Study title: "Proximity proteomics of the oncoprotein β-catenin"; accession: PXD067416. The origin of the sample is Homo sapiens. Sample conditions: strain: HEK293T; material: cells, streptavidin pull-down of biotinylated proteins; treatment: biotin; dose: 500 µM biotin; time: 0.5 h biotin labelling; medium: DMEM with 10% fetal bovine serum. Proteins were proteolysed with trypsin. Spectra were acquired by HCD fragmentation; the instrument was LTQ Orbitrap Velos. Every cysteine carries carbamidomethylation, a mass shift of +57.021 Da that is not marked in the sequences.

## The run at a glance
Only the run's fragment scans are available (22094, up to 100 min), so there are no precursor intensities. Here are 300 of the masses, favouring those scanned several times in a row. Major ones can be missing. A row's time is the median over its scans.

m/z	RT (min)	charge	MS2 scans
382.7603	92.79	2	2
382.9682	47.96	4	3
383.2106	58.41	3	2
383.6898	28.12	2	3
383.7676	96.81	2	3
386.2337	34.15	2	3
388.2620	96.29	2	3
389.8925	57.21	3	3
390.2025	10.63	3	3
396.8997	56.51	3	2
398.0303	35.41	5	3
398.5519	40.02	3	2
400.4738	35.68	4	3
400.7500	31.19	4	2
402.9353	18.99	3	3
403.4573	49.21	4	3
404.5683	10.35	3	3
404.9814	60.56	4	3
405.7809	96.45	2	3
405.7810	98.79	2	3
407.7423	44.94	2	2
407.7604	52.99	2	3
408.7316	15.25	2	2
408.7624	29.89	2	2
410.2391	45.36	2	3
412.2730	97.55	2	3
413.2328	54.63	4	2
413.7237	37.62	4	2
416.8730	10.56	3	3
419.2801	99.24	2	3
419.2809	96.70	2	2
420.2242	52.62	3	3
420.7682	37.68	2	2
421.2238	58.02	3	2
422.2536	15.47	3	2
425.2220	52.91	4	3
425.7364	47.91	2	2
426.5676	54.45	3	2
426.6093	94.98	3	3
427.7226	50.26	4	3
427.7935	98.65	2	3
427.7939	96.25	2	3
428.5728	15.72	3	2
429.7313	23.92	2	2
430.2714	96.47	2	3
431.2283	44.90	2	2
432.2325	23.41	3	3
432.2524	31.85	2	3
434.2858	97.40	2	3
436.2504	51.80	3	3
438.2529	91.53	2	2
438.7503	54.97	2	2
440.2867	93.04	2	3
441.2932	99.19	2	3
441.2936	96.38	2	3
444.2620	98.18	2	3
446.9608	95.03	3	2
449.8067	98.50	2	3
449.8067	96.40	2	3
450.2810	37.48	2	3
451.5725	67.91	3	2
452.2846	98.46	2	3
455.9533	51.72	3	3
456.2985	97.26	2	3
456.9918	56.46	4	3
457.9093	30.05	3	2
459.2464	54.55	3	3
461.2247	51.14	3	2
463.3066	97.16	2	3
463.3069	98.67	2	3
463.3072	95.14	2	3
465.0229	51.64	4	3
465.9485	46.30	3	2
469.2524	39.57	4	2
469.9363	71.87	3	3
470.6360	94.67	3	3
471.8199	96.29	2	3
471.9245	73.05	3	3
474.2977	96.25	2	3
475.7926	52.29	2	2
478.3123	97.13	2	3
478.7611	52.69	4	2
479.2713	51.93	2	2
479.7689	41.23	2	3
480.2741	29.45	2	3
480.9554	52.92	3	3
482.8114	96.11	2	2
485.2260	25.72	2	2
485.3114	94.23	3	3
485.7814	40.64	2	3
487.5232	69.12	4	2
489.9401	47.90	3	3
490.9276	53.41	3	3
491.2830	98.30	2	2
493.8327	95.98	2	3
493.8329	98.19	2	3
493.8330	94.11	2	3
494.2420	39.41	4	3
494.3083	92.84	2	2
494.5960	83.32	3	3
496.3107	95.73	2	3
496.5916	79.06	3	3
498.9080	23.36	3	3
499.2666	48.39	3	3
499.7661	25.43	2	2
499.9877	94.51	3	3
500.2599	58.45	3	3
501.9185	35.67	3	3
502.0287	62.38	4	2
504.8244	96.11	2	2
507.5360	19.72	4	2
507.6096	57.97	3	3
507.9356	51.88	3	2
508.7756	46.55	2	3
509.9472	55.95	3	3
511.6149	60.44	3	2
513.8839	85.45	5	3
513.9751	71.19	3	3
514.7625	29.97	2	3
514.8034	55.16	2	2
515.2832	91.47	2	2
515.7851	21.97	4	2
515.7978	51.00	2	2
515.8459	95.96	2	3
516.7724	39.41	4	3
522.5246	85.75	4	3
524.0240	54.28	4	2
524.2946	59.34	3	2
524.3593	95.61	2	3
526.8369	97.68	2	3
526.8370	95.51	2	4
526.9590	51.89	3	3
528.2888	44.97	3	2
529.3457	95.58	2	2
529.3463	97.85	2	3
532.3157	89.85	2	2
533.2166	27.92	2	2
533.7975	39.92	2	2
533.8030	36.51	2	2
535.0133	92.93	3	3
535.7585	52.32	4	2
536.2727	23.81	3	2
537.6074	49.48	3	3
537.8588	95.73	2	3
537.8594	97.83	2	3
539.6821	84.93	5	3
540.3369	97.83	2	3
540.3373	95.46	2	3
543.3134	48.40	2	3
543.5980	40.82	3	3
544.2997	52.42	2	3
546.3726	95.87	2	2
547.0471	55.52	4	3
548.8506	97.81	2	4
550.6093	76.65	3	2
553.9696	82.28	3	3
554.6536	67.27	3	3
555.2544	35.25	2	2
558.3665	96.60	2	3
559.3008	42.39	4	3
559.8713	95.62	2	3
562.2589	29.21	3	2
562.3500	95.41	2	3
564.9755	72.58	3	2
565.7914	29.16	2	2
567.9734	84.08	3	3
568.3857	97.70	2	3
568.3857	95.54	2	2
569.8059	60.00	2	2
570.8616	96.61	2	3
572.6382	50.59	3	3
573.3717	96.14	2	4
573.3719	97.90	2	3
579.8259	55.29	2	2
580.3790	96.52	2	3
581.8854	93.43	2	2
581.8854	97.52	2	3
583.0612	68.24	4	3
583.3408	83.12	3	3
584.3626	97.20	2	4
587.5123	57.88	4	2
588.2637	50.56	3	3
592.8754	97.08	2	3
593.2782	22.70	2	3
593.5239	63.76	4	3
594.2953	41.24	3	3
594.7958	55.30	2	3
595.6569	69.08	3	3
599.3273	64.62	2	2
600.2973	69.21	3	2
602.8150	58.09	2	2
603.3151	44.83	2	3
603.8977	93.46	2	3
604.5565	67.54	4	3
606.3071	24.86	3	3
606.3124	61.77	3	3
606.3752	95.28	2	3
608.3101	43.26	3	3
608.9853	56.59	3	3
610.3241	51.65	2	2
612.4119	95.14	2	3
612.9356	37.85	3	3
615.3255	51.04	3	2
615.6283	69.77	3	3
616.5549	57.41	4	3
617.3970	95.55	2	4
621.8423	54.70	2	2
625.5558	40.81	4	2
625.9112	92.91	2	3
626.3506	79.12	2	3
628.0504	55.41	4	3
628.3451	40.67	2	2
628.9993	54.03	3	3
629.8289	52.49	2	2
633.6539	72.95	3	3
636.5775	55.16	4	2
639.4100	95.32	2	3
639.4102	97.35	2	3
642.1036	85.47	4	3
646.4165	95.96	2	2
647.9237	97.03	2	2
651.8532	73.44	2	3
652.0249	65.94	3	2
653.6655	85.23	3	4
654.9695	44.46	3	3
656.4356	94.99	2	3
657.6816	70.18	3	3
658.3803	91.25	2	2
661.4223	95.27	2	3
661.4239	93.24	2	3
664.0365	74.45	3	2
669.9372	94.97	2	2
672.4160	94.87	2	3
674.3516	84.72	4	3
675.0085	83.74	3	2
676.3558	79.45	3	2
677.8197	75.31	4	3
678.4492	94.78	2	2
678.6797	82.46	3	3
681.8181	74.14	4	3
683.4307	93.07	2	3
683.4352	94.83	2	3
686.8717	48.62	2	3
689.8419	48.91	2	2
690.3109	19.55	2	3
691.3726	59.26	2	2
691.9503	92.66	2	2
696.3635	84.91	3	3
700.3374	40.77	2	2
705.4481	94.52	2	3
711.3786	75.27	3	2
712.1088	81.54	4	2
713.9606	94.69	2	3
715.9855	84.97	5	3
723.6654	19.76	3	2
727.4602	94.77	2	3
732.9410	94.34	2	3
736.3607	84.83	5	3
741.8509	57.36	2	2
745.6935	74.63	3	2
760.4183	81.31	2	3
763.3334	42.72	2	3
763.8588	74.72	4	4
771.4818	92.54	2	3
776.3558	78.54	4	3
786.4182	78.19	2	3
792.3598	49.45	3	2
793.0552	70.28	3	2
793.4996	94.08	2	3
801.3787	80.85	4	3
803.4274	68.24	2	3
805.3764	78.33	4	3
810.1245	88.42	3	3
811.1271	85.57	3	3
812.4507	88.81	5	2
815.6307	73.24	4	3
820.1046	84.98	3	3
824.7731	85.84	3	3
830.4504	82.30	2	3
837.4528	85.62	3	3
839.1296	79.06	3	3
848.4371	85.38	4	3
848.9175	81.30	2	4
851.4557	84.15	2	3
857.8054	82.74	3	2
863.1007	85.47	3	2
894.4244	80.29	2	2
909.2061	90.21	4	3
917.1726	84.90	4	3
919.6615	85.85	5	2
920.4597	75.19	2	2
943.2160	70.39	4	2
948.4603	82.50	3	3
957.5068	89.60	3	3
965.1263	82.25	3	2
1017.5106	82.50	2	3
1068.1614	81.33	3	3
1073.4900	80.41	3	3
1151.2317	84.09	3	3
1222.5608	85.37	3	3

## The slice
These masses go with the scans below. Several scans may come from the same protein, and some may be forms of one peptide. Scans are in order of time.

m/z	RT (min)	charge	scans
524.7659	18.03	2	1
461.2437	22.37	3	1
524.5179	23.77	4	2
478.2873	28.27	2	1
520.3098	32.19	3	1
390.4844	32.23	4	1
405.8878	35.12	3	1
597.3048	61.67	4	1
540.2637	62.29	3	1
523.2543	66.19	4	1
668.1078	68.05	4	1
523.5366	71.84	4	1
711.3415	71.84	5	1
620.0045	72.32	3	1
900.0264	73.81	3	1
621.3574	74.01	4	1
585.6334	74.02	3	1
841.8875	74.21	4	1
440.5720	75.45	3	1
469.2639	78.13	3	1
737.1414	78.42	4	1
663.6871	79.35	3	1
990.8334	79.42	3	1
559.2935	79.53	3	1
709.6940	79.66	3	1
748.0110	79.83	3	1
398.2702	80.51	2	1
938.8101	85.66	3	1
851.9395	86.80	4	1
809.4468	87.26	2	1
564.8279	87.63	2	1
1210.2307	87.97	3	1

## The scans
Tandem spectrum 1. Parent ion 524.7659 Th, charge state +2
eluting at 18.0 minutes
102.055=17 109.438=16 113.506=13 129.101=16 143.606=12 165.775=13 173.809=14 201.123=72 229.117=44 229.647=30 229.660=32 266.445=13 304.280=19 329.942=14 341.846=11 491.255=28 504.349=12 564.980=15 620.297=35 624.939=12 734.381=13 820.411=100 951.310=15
Identified fragments:
| m/z | ion |
|---|---|
| 491.255 | y(4) |
| 620.297 | y(5) +E |
| 820.411 | y(7) +SL |
| 229.117 | b(2) +VE |
| 201.123 | a(2) |
| 102.055 | E immonium |
Ranking:
- VESLESQTR | highly likely, 90%
Source protein: C-Jun-amino-terminal kinase-interacting protein 4 (SPAG9, O60271)

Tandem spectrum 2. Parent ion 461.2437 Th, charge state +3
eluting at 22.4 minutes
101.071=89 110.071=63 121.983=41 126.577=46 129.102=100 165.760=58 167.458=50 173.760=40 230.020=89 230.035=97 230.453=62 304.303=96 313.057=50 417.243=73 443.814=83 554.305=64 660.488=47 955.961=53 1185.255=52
Identified fragments:
| m/z | ion |
|---|---|
| 417.243 | y(3) +LER |
| 101.071 | Q immonium |
| 110.071 | H immonium |
Ranking:
- KSQHQLENLER | about even, 60%
- something else | about even, 40%
Source protein: Max-interacting protein 1 (MXI1, P50539), if the peptide is right

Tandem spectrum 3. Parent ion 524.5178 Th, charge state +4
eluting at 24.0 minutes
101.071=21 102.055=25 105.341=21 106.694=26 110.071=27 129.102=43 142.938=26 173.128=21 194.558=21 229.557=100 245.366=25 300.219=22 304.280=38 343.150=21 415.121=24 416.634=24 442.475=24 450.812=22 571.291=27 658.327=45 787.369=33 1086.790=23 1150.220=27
Identified fragments:
| m/z | ion |
|---|---|
| 571.291 | y(5) |
| 658.327 | y(6) +S |
| 787.369 | y(7) +E |
| 101.071 | Q immonium |
| 102.055 | E immonium |
| 110.071 | H immonium |
Ranking:
- TKLHQLSGSDQLESTAHSR | about even, 60%
- something else | about even, 40%
Source protein: C-Jun-amino-terminal kinase-interacting protein 4 (SPAG9, O60271), if the peptide is right

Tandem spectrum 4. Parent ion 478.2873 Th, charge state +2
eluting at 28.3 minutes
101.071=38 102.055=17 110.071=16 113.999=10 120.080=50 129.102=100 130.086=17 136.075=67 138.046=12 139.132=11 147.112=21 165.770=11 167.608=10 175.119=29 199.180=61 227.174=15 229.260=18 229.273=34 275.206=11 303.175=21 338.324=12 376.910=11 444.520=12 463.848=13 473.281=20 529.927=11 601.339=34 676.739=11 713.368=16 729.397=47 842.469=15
Identified fragments:
| m/z | ion |
|---|---|
| 175.119 | y(1) +R |
| 303.175 | y(2) +Q |
| 473.281 | y(4) +GL |
| 601.339 | y(5) +Q |
| 729.397 | y(6) +Q |
| 227.174 | b(2) +LL |
| 199.180 | a(2) |
| 101.071 | Q immonium |
Ranking:
- LLQQGLQR | almost certain, 99%
Source protein: Ubinuclein-2 (UBN2, Q6ZU65)

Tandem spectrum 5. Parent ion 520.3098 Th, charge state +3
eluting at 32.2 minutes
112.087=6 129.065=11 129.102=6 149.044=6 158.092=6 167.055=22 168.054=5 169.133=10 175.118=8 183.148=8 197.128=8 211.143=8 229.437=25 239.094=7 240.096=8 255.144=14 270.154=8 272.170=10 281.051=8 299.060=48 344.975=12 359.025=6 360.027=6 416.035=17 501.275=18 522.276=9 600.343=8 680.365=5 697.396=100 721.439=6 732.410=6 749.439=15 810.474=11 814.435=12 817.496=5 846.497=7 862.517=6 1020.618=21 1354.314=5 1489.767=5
Identified fragments:
| m/z | ion |
|---|---|
| 175.118 | y(1) +R |
| 272.170 | y(2) +P |
| 501.275 | y(4) +TQ |
| 600.343 | y(5) +V |
| 697.396 | y(6) +P |
| 810.474 | y(7) +I |
| 1020.618 | y(9) +PI |
| 270.154 | b(4)++ |
| 749.439 | b(6) +PI |
| 862.517 | b(7) +I |
| 158.092 | y(1)-NH3 |
| 255.144 | y(2)-NH3 |
| 680.365 | y(6)-NH3 |
| 522.276 | b(4)-NH3 |
| 732.410 | b(6)-NH3 |
| 721.439 | a(6) |
| 169.133 | PV-CO internal |
| 183.148 | PI-CO internal |
| 197.128 | PV internal |
| 211.143 | PI internal |
| 112.087 | R-NH3 immonium |
Ranking:
- RRPEPIIPVTQPR | almost certain, 99%
Source protein: Symplekin (SYMPK, Q92797)

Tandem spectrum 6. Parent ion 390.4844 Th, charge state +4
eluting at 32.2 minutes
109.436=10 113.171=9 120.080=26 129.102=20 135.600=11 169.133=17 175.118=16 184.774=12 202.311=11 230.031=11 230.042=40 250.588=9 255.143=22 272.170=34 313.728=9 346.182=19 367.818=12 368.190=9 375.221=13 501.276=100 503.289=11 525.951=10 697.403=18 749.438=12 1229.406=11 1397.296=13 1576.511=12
The same neutral mass as scan 5, in a different charge state and at about the same time. Recurring here: that scan's b(6), y(1), y(2), y(4) and y(6).
Identified fragments:
| m/z | ion |
|---|---|
| 175.118 | y(1) +R |
| 272.170 | y(2) +P |
| 501.276 | y(4) +TQ |
| 697.403 | y(6) +PV |
| 749.438 | b(6) |
| 375.221 | b(6)++ |
| 255.143 | y(2)-NH3 |
Ranking:
- RRPEPIIPVTQPR | highly likely, 90%
Source protein: Symplekin (SYMPK, Q92797)

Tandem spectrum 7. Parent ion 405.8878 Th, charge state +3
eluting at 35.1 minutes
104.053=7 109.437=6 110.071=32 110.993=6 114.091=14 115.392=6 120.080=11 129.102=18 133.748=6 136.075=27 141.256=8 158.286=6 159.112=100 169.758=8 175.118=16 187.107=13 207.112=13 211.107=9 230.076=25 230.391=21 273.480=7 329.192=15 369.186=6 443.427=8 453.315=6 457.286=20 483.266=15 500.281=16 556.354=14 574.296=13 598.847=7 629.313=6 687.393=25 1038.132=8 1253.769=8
Identified fragments:
| m/z | ion |
|---|---|
| 175.118 | y(1) +R |
| 329.192 | y(3) +GP |
| 457.286 | y(4) +K |
| 556.354 | y(5) +V |
| 687.393 | y(6) +M |
| 187.107 | b(2) +SV |
| 159.112 | a(2) |
| 230.076 | DGG internal |
| 104.053 | M immonium |
Ranking:
- SVDGGLMVKGPR | almost certain, 99%
Source protein: Afadin (AFDN, P55196)

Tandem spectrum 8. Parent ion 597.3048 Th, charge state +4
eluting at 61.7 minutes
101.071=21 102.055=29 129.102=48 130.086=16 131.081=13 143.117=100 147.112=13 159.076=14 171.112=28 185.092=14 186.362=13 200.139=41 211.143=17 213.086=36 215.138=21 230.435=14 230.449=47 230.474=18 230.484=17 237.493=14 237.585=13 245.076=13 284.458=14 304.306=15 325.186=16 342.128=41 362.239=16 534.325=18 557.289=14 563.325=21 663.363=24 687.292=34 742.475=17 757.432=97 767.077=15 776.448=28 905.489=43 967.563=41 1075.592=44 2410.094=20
Identified fragments:
| m/z | ion |
|---|---|
| 147.112 | y(1) +K |
| 362.239 | y(3) +SK |
| 534.325 | y(5) +AT |
| 663.363 | y(6) +E |
| 776.448 | y(7) +L |
| 905.489 | y(8) +E |
| 1075.592 | y(10) +GI |
| 171.112 | b(2) +AV |
| 557.289 | b(5) +KEE |
| 129.102 | y(1)-H2O |
| 130.086 | y(1)-NH3 |
| 143.117 | a(2) |
| 342.128 | PDE internal |
| 101.071 | Q immonium |
| 102.055 | E immonium |
Ranking:
- AVKEEGQDPDEIGIELEATSKK | highly likely, 90%
Source protein: Scaffold attachment factor B2 (SAFB2, Q14151)

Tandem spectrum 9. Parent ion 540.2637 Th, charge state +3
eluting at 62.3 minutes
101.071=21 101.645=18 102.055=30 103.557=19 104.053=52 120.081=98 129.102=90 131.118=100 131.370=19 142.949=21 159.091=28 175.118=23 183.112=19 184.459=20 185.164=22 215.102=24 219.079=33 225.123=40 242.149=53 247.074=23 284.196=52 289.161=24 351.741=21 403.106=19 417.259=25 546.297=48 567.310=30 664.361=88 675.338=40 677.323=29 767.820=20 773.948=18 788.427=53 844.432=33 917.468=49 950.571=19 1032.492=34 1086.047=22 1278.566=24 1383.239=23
Identified fragments:
| m/z | ion |
|---|---|
| 175.118 | y(1) +R |
| 289.161 | y(2) +N |
| 417.259 | y(3) +K |
| 546.297 | y(4) +E |
| 675.338 | y(5) +E |
| 788.427 | y(6) +L |
| 917.468 | y(7) +E |
| 1032.492 | y(8) +D |
| 1278.566 | y(10) +DM |
| 242.149 | b(2) +LQ |
| 225.123 | b(2)-NH3 |
| 101.071 | Q immonium |
| 102.055 | E immonium |
| 104.053 | M immonium |
Ranking:
- LQVDMDELEEKNR | almost certain, 99%
Source protein: TATA element modulatory factor (TMF1, P82094)

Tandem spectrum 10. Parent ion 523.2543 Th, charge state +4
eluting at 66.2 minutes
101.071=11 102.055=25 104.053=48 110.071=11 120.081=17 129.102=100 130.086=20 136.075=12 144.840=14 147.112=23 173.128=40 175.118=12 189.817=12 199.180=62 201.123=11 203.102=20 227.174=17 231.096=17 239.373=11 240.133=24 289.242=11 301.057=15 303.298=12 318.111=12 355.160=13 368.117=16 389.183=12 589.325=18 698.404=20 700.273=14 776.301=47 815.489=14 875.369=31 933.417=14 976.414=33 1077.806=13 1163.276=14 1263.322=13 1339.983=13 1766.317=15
Identified fragments:
| m/z | ion |
|---|---|
| 147.112 | y(1) +K |
| 776.301 | y(6) |
| 875.369 | y(7) +V |
| 976.414 | y(8) +T |
| 227.174 | b(2) +II |
| 698.404 | b(6) |
| 129.102 | y(1)-H2O |
| 130.086 | y(1)-NH3 |
| 199.180 | a(2) |
| 318.111 | MEG internal |
| 368.117 | DDH internal |
| 102.055 | E immonium |
| 104.053 | M immonium |
| 110.071 | H immonium |
Ranking:
- IIEKDVMEGVTVDDHMMK | highly likely, 90%
Source protein: DBIRD complex subunit ZNF326 (ZNF326, Q5BKZ1)

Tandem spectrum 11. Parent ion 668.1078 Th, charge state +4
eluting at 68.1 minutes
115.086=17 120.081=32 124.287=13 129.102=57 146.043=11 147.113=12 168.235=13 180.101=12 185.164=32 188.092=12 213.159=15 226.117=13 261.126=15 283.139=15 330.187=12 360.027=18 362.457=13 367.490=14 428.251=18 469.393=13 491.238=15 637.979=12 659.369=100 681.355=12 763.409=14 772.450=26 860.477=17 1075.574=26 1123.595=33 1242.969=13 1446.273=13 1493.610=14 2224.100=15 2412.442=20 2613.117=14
Identified fragments:
| m/z | ion |
|---|---|
| 147.113 | y(1) +K |
| 659.369 | y(6) |
| 330.187 | y(6)++ |
| 772.450 | y(7) +L |
| 129.102 | y(1)-H2O |
| 226.117 | b(2)-H2O |
| 283.139 | PQG internal |
Ranking:
- KDLSLGLDDSRTNTPQGVLPSSQLK | about even, 60%
- something else | about even, 40%
Source protein: Cyclin-dependent kinase 13 (CDK13, Q14004), if the peptide is right

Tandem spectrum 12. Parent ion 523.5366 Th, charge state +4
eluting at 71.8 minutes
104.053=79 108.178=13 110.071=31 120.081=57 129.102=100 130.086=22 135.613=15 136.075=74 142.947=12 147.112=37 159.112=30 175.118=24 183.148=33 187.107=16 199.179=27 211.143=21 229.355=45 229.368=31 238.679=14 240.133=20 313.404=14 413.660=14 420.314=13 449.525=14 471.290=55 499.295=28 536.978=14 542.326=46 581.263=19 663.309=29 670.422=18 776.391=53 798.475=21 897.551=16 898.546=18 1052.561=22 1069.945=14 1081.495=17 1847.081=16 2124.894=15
Identified fragments:
| m/z | ion |
|---|---|
| 147.112 | y(1) +K |
| 471.290 | y(4) +PNL |
| 542.326 | y(5) +A |
| 670.422 | y(6) +K |
| 798.475 | y(7) +Q |
| 897.551 | y(8) +V |
| 776.391 | b(6) |
| 1081.495 | b(9) +MSS |
| 129.102 | y(1)-H2O |
| 130.086 | y(1)-NH3 |
| 104.053 | M immonium |
| 136.075 | Y immonium |
| 898.546 | y(8) isotope |
Ranking:
- LYRLDDMSSIVQKAPNLK | highly likely, 90%
Source protein: Nuclear RNA export factor 1 (NXF1, Q9UBU9)

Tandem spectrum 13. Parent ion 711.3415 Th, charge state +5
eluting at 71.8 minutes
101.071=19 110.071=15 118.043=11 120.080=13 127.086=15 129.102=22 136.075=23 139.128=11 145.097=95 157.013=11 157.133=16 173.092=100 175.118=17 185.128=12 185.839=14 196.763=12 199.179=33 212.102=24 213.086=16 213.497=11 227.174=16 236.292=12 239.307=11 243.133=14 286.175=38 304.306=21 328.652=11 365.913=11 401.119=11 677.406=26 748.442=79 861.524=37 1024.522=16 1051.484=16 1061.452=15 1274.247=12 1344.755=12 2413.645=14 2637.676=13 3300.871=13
Identified fragments:
| m/z | ion |
|---|---|
| 175.118 | y(1) +R |
| 677.406 | y(5) |
| 748.442 | y(6) +A |
| 861.524 | y(7) +I |
| 1344.755 | y(12) |
| 173.092 | b(2) +TA |
| 286.175 | b(3) +L |
| 145.097 | a(2) |
| 157.133 | AL-CO internal |
| 185.128 | AL internal |
| 199.179 | LL-CO internal |
| 213.086 | PD internal |
| 227.174 | LL internal |
| 243.133 | LE internal |
| 101.071 | Q immonium |
| 110.071 | H immonium |
| 120.080 | F immonium |
Ranking:
- TALLESDEHTCPTCHQNDVSPDALIANKFLR | about even, 60%
- something else | about even, 40%
Source protein: E3 ubiquitin-protein ligase RBBP6 (RBBP6, Q7Z6E9), if the peptide is right

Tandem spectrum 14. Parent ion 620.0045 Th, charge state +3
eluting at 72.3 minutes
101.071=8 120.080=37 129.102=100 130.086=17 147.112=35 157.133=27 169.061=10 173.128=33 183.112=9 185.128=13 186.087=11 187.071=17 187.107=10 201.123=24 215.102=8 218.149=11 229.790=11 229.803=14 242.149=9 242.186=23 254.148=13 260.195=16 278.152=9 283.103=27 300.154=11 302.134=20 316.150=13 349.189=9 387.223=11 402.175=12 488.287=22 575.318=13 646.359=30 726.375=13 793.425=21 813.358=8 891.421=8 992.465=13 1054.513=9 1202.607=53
Identified fragments:
| m/z | ion |
|---|---|
| 147.112 | y(1) +K |
| 278.152 | y(2) +M |
| 349.189 | y(3) +A |
| 891.421 | y(8) |
| 992.465 | y(9) +T |
| 1202.607 | y(11) +PL |
| 201.123 | b(2) +LS |
| 316.150 | b(3) +D |
| 129.102 | y(1)-H2O |
| 130.086 | y(1)-NH3 |
| 183.112 | b(2)-H2O |
| 173.128 | a(2) |
| 300.154 | VEA internal |
| 302.134 | SDV internal |
| 101.071 | Q immonium |
Ranking:
- LSDVLKPLTDAQVEAMK | almost certain, 99%
Source protein: Symplekin (SYMPK, Q92797)

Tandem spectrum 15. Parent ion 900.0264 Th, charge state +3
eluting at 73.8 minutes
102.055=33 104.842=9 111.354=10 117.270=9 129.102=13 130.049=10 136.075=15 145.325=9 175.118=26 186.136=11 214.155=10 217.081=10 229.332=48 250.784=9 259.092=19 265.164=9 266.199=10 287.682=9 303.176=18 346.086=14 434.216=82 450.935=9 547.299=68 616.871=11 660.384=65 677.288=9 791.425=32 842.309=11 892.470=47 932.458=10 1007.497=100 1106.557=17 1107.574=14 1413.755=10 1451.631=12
Identified fragments:
| m/z | ion |
|---|---|
| 175.118 | y(1) +R |
| 303.176 | y(2) +Q |
| 434.216 | y(3) +M |
| 547.299 | y(4) +I |
| 660.384 | y(5) +L |
| 791.425 | y(6) +M |
| 892.470 | y(7) +T |
| 1007.497 | y(8) +D |
| 1106.557 | y(9) +V |
| 1451.631 | y(12) +DDD |
| 842.309 | b(7)-H2O |
| 217.081 | DT internal |
| 259.092 | EE internal |
| 346.086 | DDD internal |
| 102.055 | E immonium |
Ranking:
- QKDEDDEEEEDDDVDTMLIMQR | highly likely, 90%
Source protein: Afadin (AFDN, P55196)

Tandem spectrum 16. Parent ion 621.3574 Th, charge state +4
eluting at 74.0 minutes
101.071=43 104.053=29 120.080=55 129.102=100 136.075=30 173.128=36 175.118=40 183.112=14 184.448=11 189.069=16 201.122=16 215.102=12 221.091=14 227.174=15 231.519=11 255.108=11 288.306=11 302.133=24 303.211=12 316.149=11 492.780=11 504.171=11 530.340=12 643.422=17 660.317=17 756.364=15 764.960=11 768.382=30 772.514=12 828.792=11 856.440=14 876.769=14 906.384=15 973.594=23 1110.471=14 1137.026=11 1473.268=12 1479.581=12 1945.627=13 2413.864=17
Compared with scan 14, the neutral mass is about 624.41 Da heavier. The peaks in common include scan 14's b(2) and b(3). Moved by the same mass: scan 14's y(3) to 973.594 (y(9) here).
Identified fragments:
| m/z | ion |
|---|---|
| 175.118 | y(1) +R |
| 303.211 | y(2) +K |
| 530.340 | y(5) +GAV |
| 643.422 | y(6) +L |
| 973.594 | y(9) +AMK |
| 201.122 | b(2) +LS |
| 316.149 | b(3) +D |
| 856.440 | b(16)++ |
| 183.112 | b(2)-H2O |
| 173.128 | a(2) |
| 302.133 | SDV internal |
| 101.071 | Q immonium |
| 104.053 | M immonium |
Ranking:
- LSDVLKPLTDAQVEAMKLGAVKR | highly likely, 90%
Source protein: Symplekin (SYMPK, Q92797)

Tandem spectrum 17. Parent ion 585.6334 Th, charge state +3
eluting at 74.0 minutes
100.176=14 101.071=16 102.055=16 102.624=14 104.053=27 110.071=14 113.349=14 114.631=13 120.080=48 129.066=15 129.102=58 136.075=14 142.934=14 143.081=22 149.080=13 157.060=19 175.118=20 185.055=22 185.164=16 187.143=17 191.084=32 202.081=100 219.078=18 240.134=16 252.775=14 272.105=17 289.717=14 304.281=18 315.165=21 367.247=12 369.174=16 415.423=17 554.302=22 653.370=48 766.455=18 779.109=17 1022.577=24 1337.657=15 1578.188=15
Identified fragments:
| m/z | ion |
|---|---|
| 175.118 | y(1) +R |
| 554.302 | y(4) +HLE |
| 653.370 | y(5) +V |
| 766.455 | y(6) +I |
| 1022.577 | y(8) +QQ |
| 202.081 | b(2) +SN |
| 315.165 | b(3) +L |
| 185.055 | b(2)-NH3 |
| 369.174 | b(4)-NH3 |
| 101.071 | Q immonium |
| 102.055 | E immonium |
| 104.053 | M immonium |
| 110.071 | H immonium |
Ranking:
- SNLASMEQQIVHLER | almost certain, 99%
Source protein: Protein diaphanous homolog 2 (DIAPH2, O60879)

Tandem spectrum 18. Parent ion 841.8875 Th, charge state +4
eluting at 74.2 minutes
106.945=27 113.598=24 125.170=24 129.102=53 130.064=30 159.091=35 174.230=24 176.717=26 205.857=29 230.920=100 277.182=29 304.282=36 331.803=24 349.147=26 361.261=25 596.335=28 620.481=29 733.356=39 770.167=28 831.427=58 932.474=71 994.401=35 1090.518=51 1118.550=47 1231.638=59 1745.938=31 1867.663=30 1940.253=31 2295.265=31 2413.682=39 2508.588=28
Identified fragments:
| m/z | ion |
|---|---|
| 831.427 | y(8) |
| 932.474 | y(9) +T |
| 1118.550 | y(10) +W |
| 1231.638 | y(11) +L |
| 994.401 | b(19)-NH3++ |
| 159.091 | W immonium |
Ranking:
- QFQGHTDGASCIDISNDGTKLWTGGLDNTVR as its M+1 isotope | less likely, 25%
- QFQGHTDGASCIDISN(+0.98)DGTKLWTGGLDNTVR | less likely, 25%
- QFQ(+0.98)GHTDGASCIDISNDGTKLWTGGLDNTVR | less likely, 5%
- something else | about even, 45%
A deamidated peptide is hard to tell from a heavier isotope of the unmodified one.
Source protein: Transducin-like enhancer protein 4 (TLE4, Q04727) (or a close relative), if the peptide is right

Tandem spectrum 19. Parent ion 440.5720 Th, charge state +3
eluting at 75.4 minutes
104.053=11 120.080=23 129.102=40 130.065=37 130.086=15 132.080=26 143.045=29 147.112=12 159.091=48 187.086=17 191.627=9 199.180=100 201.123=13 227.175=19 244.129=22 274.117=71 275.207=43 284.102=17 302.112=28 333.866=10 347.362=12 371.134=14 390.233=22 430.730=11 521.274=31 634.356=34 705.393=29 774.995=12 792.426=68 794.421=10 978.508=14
Identified fragments:
| m/z | ion |
|---|---|
| 147.112 | y(1) +K |
| 275.207 | y(2) +K |
| 390.233 | y(3) +D |
| 521.274 | y(4) +M |
| 634.356 | y(5) +L |
| 705.393 | y(6) +A |
| 792.426 | y(7) +S |
| 978.508 | y(8) +W |
| 227.175 | b(2) +LI |
| 129.102 | y(1)-H2O |
| 130.086 | y(1)-NH3 |
| 199.180 | a(2) |
| 244.129 | DK internal |
| 274.117 | WS internal |
| 302.112 | DW internal |
| 104.053 | M immonium |
| 159.091 | W immonium |
Ranking:
- LIDWSALMDKK | almost certain, 99%
Source protein: Serine/threonine-protein kinase N2 (PKN2, Q16513)

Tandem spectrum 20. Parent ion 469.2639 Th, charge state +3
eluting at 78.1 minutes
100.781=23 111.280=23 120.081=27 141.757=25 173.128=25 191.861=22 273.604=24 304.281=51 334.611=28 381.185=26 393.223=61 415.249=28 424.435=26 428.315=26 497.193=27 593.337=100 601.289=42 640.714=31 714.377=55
Identified fragments:
| m/z | ion |
|---|---|
| 393.223 | y(3) +FAR |
| 593.337 | y(5) +SL |
| 601.289 | b(5) |
| 714.377 | b(6) +L |
| 173.128 | a(2) |
| 120.081 | F immonium |
Ranking:
- VTERDLVSLFAR | highly likely, 90%
Source protein: RNA-binding protein 41 (RBM41, Q96IZ5)

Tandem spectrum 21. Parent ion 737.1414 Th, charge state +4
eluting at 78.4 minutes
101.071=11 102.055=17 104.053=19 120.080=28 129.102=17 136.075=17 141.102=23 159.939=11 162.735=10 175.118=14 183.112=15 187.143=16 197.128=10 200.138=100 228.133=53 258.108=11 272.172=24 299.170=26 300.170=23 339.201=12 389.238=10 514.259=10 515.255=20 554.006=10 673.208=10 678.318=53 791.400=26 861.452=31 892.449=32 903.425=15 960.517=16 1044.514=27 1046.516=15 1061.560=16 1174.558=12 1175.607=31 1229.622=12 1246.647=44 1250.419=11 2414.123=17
Identified fragments:
| m/z | ion |
|---|---|
| 175.118 | y(1) +R |
| 515.255 | y(4) +NPE |
| 678.318 | y(5) +Y |
| 791.400 | y(6) +L |
| 892.449 | y(7) +T |
| 101.071 | Q immonium |
| 102.055 | E immonium |
| 136.075 | Y immonium |
Ranking:
- KIEQDTDTKITISPLQELTLYNPER | about even, 60%
- something else | about even, 40%
Source protein: Insulin-like growth factor 2 mRNA-binding protein 3 (IGF2BP3, O00425), if the peptide is right

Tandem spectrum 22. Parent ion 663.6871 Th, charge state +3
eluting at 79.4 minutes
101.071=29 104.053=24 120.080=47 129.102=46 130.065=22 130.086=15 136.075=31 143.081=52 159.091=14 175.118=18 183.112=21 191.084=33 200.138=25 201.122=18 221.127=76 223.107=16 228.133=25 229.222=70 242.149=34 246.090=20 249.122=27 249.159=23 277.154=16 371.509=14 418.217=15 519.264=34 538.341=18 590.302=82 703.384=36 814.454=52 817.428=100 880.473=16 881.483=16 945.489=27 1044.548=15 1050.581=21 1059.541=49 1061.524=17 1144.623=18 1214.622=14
Identified fragments:
| m/z | ion |
|---|---|
| 175.118 | y(1) +R |
| 418.217 | y(3) +WG |
| 519.264 | y(4) +T |
| 590.302 | y(5) +A |
| 703.384 | y(6) +I |
| 817.428 | y(7) +N |
| 1044.548 | y(9) +NI |
| 249.122 | b(2) +TF |
| 814.454 | b(7) |
| 945.489 | b(8) +M |
| 1059.541 | b(9) +N |
| 221.127 | a(2) |
| 200.138 | NI-CO internal |
| 228.133 | NI internal |
| 246.090 | MN internal |
| 101.071 | Q immonium |
| 104.053 | M immonium |
| 120.080 | F immonium |
| 159.091 | W immonium |
Ranking:
- TFLRAPQMNINIATWGR | almost certain, 99%
Source protein: Serine/threonine-protein kinase N2 (PKN2, Q16513)

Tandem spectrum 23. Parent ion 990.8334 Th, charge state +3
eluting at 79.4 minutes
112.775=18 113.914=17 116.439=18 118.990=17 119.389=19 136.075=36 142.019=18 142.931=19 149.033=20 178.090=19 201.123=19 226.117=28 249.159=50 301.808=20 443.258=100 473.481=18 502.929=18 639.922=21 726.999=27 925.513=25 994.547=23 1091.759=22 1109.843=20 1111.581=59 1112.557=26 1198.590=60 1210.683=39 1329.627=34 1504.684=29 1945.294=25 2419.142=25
Identified fragments:
| m/z | ion |
|---|---|
| 443.258 | y(4) |
| 1198.590 | y(11) |
| 1329.627 | y(12) +M |
| 925.513 | b(9) |
| 1210.683 | b(12) +SVV |
| 201.123 | y(2)-NH3 |
| 994.547 | b(10)-H2O |
| 226.117 | PQ internal |
Ranking:
- RLSAQGQAISVVGSLSSMSPLEEEAPQAK | about even, 60%
- something else | about even, 40%
Source protein: Symplekin (SYMPK, Q92797), if the peptide is right

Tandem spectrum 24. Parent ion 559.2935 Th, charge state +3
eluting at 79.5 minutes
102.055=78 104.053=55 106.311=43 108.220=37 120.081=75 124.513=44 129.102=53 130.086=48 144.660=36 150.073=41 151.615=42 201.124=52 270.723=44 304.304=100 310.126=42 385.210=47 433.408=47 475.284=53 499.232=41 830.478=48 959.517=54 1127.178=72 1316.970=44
Identified fragments:
| m/z | ion |
|---|---|
| 475.284 | y(4) |
| 830.478 | y(7) +NLQ |
| 959.517 | y(8) +E |
| 129.102 | y(1)-H2O |
| 130.086 | y(1)-NH3 |
| 102.055 | E immonium |
| 104.053 | M immonium |
Ranking:
- MGAGSSIIENLQSQLK | about even, 60%
- something else | about even, 40%
Source protein: TATA element modulatory factor (TMF1, P82094), if the peptide is right

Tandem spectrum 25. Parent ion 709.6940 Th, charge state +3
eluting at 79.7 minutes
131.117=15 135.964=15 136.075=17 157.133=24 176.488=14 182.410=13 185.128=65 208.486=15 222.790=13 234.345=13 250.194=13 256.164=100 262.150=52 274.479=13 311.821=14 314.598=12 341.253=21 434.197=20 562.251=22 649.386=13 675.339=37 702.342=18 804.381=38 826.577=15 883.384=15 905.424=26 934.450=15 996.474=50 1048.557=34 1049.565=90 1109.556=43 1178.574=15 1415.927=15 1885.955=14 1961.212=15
Identified fragments:
| m/z | ion |
|---|---|
| 262.150 | y(2) +SR |
| 434.197 | y(4) +GD |
| 562.251 | y(5) +Q |
| 675.339 | y(6) +L |
| 804.381 | y(7) +E |
| 905.424 | y(8) +T |
| 883.384 | b(8) |
| 996.474 | b(9) +I |
| 1109.556 | b(10) +L |
Ranking:
- (+42.01)-ASNPERGEILLTELQGDSR | almost certain, 99%
Source protein: Serine/threonine-protein kinase N2 (PKN2, Q16513)

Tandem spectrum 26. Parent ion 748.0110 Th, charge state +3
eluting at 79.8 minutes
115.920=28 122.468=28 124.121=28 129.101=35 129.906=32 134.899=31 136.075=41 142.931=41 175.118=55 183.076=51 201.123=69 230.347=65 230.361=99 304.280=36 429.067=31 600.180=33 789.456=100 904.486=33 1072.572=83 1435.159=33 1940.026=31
Identified fragments: no ion series assigned
Ranking: not identified

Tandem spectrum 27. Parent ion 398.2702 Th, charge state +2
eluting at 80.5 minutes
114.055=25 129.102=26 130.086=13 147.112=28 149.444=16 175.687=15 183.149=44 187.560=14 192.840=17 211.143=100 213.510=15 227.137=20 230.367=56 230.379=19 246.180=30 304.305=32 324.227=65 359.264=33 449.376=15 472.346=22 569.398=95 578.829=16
Identified fragments:
| m/z | ion |
|---|---|
| 147.112 | y(1) +K |
| 246.180 | y(2) +V |
| 359.264 | y(3) +I |
| 472.346 | y(4) +I |
| 569.398 | y(5) +P |
| 114.055 | b(1) +(+42.01)-A |
| 227.137 | b(2) +L |
| 129.102 | y(1)-H2O |
| 130.086 | y(1)-NH3 |
| 324.227 | LPI internal |
Ranking:
- (+42.01)-ALPIIVK | almost certain, 99%
Source protein: Ubiquitin-like domain-containing CTD phosphatase 1 (UBLCP1, Q8WVY7)

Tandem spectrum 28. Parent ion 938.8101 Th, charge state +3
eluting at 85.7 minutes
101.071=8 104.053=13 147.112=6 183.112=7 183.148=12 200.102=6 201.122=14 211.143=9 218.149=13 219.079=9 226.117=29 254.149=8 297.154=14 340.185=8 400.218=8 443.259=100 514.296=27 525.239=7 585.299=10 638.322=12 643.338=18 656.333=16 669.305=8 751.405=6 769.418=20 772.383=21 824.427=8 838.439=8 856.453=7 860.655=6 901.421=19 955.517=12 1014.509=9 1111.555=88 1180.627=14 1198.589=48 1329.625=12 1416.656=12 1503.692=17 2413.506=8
Identified fragments:
| m/z | ion |
|---|---|
| 147.112 | y(1) +K |
| 218.149 | y(2) +A |
| 443.259 | y(4) +PQ |
| 514.296 | y(5) +A |
| 643.338 | y(6) +E |
| 772.383 | y(7) +E |
| 901.421 | y(8) +E |
| 1014.509 | y(9) +L |
| 1111.555 | y(10) +P |
| 1198.589 | y(11) +S |
| 1329.625 | y(12) +M |
| 1416.656 | y(13) +S |
| 1503.692 | y(14) +S |
| 201.122 | b(2) +LS |
| 400.218 | b(4) +AQ |
| 585.299 | b(6) +GQ |
| 656.333 | b(7) +A |
| 769.418 | b(8) +I |
| 856.453 | b(9) +S |
| 955.517 | b(10) +V |
| 183.112 | b(2)-H2O |
| 254.149 | b(3)-H2O |
| 638.322 | b(7)-H2O |
| 751.405 | b(8)-H2O |
| 838.439 | b(9)-H2O |
| 1180.627 | b(13)-H2O |
| 183.148 | PL-CO internal |
| 200.102 | AQ internal |
| 211.143 | PL internal |
| 219.079 | SM internal |
| 226.117 | PQ internal |
| 297.154 | APQ internal |
| 340.185 | PLE internal |
| 669.305 | PLEEEA internal |
| 101.071 | Q immonium |
| 104.053 | M immonium |
Ranking:
- LSAQGQAISVVGSLSSMSPLEEEAPQAK | almost certain, 99%
Source protein: Symplekin (SYMPK, Q92797)

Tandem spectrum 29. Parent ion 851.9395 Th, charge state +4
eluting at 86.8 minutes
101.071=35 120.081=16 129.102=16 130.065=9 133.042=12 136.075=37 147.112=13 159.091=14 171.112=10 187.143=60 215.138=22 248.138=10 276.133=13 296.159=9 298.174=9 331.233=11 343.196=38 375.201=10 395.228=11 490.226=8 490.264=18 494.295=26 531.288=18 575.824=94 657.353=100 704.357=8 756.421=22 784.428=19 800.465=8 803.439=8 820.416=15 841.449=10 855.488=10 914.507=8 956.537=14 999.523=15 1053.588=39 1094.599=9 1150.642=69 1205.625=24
Identified fragments:
| m/z | ion |
|---|---|
| 147.112 | y(1) +K |
| 331.233 | y(3) +LA |
| 657.353 | y(7) |
| 756.421 | y(8) +V |
| 855.488 | y(9) +V |
| 956.537 | y(10) +T |
| 1053.588 | y(11) +P |
| 1150.642 | y(12) +P |
| 575.824 | y(12)++ |
| 215.138 | b(2) +TI |
| 343.196 | b(3) +Q |
| 490.264 | b(4) +F |
| 704.357 | b(6) +VD |
| 129.102 | y(1)-H2O |
| 187.143 | a(2) |
| 171.112 | GI internal |
| 248.138 | QF-CO internal |
| 276.133 | QF internal |
| 296.159 | PPT internal |
| 298.174 | PTV internal |
| 375.201 | QFV internal |
| 395.228 | PPTV internal |
| 490.226 | QFVD internal |
| 494.295 | PPTVV internal |
| 531.288 | PTGFK internal |
| 101.071 | Q immonium |
| 120.081 | F immonium |
| 133.042 | C(cam) immonium |
| 136.075 | Y immonium |
| 159.091 | W immonium |
Ranking:
- TIQFVDWCPTGFKVGINYQPPTVVPGGDLAK | highly likely, 90%
Source protein: Tubulin alpha-1A chain (TUBA1A, Q71U36) (or a close relative)

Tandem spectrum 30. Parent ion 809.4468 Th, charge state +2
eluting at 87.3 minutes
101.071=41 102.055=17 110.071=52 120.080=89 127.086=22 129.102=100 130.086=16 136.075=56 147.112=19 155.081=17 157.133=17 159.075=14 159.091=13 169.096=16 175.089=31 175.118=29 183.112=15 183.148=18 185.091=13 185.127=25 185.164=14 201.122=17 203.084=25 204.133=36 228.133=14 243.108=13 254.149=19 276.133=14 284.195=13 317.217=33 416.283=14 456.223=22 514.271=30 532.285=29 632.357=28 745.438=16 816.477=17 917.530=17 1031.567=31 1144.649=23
Identified fragments:
| m/z | ion |
|---|---|
| 147.112 | y(1) +K |
| 204.133 | y(2) +G |
| 317.217 | y(3) +I |
| 416.283 | y(4) +V |
| 632.357 | y(6) +SE |
| 745.438 | y(7) +I |
| 816.477 | y(8) +A |
| 917.530 | y(9) +T |
| 1031.567 | y(10) +N |
| 1144.649 | y(11) +L |
| 203.084 | b(2) +AM |
| 129.102 | y(1)-H2O |
| 130.086 | y(1)-NH3 |
| 456.223 | b(5)-H2O |
| 175.089 | a(2) |
| 102.055 | E immonium |
Ranking:
- AMGTLLNTAISEVIGK | almost certain, 99%
Source protein: Centromere/kinetochore protein zw10 homolog (ZW10, O43264)

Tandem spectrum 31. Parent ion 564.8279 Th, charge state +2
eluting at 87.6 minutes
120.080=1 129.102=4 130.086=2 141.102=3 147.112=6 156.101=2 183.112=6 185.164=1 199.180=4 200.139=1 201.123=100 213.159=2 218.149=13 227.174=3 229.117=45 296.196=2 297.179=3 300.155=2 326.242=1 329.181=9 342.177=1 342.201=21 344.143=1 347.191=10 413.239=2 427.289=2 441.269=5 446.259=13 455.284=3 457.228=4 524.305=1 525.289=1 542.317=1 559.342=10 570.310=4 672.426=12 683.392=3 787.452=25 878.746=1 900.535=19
Identified fragments:
| m/z | ion |
|---|---|
| 147.112 | y(1) +K |
| 218.149 | y(2) +A |
| 347.191 | y(3) +E |
| 446.259 | y(4) +V |
| 559.342 | y(5) +L |
| 672.426 | y(6) +L |
| 787.452 | y(7) +D |
| 900.535 | y(8) +L |
| 229.117 | b(2) +DL |
| 342.201 | b(3) +L |
| 457.228 | b(4) +D |
| 570.310 | b(5) +L |
| 683.392 | b(6) +L |
| 129.102 | y(1)-H2O |
| 130.086 | y(1)-NH3 |
| 200.139 | y(2)-H2O |
| 329.181 | y(3)-H2O |
| 542.317 | y(5)-NH3 |
| 201.123 | a(2) |
| 185.164 | LV-CO internal |
| 199.180 | LL-CO internal |
| 213.159 | LV internal |
| 227.174 | LL internal |
| 300.155 | VEA internal |
| 326.242 | LLV internal |
| 413.239 | LVEA internal |
| 441.269 | DLLV internal |
| 455.284 | LLDL internal |
Ranking:
- DLLDLLVEAK | almost certain, 99%
Source protein: ATP-dependent RNA helicase DDX3X (DDX3X, O00571) (or a close relative)

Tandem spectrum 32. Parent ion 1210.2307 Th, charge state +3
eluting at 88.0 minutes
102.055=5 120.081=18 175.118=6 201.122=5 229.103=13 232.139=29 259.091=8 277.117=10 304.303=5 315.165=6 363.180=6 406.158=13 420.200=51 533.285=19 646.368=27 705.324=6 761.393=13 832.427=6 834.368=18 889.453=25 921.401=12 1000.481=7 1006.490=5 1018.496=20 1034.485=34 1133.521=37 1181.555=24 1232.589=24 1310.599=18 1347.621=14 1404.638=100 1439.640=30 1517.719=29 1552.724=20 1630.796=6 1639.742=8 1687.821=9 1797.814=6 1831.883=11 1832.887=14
Identified fragments:
| m/z | ion |
|---|---|
| 175.118 | y(1) +R |
| 232.139 | y(2) +G |
| 363.180 | y(3) +M |
| 420.200 | y(4) +G |
| 533.285 | y(5) +L |
| 646.368 | y(6) +L |
| 761.393 | y(7) +D |
| 832.427 | y(8) +A |
| 889.453 | y(9) +G |
| 1018.496 | y(10) +E |
| 1133.521 | y(11) +D |
| 1232.589 | y(12) +V |
| 1347.621 | y(13) +D |
| 1404.638 | y(14) +G |
| 1517.719 | y(15) +I |
| 1630.796 | y(16) +L |
| 1687.821 | y(17) +G |
| 1831.883 | y(19) +GS |
| 705.324 | b(6) |
| 834.368 | b(7) +E |
| 921.401 | b(8) +S |
| 1034.485 | b(9) +L |
| 1181.555 | b(10) +F |
| 1310.599 | b(11) +E |
| 1439.640 | b(12) +E |
| 1552.724 | b(13) +L |
| 1639.742 | b(14) +S |
| 1797.814 | b(16) +SA |
| 1000.481 | y(10)-H2O |
| 1006.490 | a(9) |
| 201.122 | SL internal |
| 259.091 | EE internal |
| 277.117 | FE internal |
| 315.165 | GSGL internal |
| 406.158 | FEE internal |
| 102.055 | E immonium |
| 120.081 | F immonium |
| 1832.887 | y(19) isotope |
Ranking:
- AFDRNTESLFEELSSAGSGLIGDVDEGADLLGMGR | highly likely, 90%
Source protein: C-Jun-amino-terminal kinase-interacting protein 4 (SPAG9, O60271)

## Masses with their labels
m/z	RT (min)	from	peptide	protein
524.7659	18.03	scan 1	VESLESQTR	SPAG9
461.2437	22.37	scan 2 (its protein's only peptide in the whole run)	KSQHQLENLER (uncertain)	MXI1, if the peptide is right (rests on one peptide)
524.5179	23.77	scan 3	TKLHQLSGSDQLESTAHSR (uncertain)	SPAG9, if the peptide is right
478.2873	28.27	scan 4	LLQQGLQR	UBN2
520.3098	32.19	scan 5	RRPEPIIPVTQPR	SYMPK
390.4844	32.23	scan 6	RRPEPIIPVTQPR	SYMPK
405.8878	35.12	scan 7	SVDGGLMVKGPR	AFDN
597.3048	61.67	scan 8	AVKEEGQDPDEIGIELEATSKK	SAFB2
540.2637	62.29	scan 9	LQVDMDELEEKNR	TMF1
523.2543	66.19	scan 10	IIEKDVMEGVTVDDHMMK	ZNF326
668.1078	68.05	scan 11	KDLSLGLDDSRTNTPQGVLPSSQLK (uncertain)	CDK13, if the peptide is right
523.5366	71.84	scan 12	LYRLDDMSSIVQKAPNLK	NXF1
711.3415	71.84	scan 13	TALLESDEHTCPTCHQNDVSPDALIANKFLR (uncertain)	RBBP6, if the peptide is right
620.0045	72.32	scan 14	LSDVLKPLTDAQVEAMK	SYMPK
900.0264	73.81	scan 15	QKDEDDEEEEDDDVDTMLIMQR	AFDN
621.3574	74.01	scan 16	LSDVLKPLTDAQVEAMKLGAVKR	SYMPK
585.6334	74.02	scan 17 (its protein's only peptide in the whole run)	SNLASMEQQIVHLER	DIAPH2 (rests on one peptide)
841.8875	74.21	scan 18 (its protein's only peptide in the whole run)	QFQGHTDGASCIDISNDGTKLWTGGLDNTVR as its M+1 isotope (only a guess)	TLE4 (or a close relative), if the peptide is right (rests on one peptide)
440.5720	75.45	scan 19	LIDWSALMDKK	PKN2
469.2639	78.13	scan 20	VTERDLVSLFAR	RBM41
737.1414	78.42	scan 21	KIEQDTDTKITISPLQELTLYNPER (uncertain)	IGF2BP3, if the peptide is right
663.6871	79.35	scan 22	TFLRAPQMNINIATWGR	PKN2
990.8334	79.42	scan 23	RLSAQGQAISVVGSLSSMSPLEEEAPQAK (uncertain)	SYMPK, if the peptide is right
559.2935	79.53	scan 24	MGAGSSIIENLQSQLK (uncertain)	TMF1, if the peptide is right
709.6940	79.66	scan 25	(+42.01)-ASNPERGEILLTELQGDSR	PKN2
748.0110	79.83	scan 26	unassigned	-
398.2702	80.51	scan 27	(+42.01)-ALPIIVK	UBLCP1
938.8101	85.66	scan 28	LSAQGQAISVVGSLSSMSPLEEEAPQAK	SYMPK
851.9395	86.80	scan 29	TIQFVDWCPTGFKVGINYQPPTVVPGGDLAK	TUBA1A (or a close relative)
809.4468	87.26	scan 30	AMGTLLNTAISEVIGK	ZW10
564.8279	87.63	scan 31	DLLDLLVEAK	DDX3X (or a close relative)
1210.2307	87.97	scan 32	AFDRNTESLFEELSSAGSGLIGDVDEGADLLGMGR	SPAG9

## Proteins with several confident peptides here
- Scans 1 and 32: 2 peptides of C-Jun-amino-terminal kinase-interacting protein 4 (SPAG9, O60271). These scans cover residues 121-129 and 374-408 of its 1321 residues. Scan 3 may belong here too.
- Scans 5, 6, 14, 16 and 28: 4 peptides of Symplekin (SYMPK, Q92797). These scans cover residues 493-533 and 546-568 of its 1274 residues. Scan 23 may belong here too.
- Scans 7 and 15: 2 peptides of Afadin (AFDN, P55196). These scans cover residues 512-523 and 1575-1596 of its 1824 residues.
- Scans 19, 22 and 25: 3 peptides of Serine/threonine-protein kinase N2 (PKN2, Q16513). These scans cover residues 2-20, 503-519 and 918-928 of its 984 residues.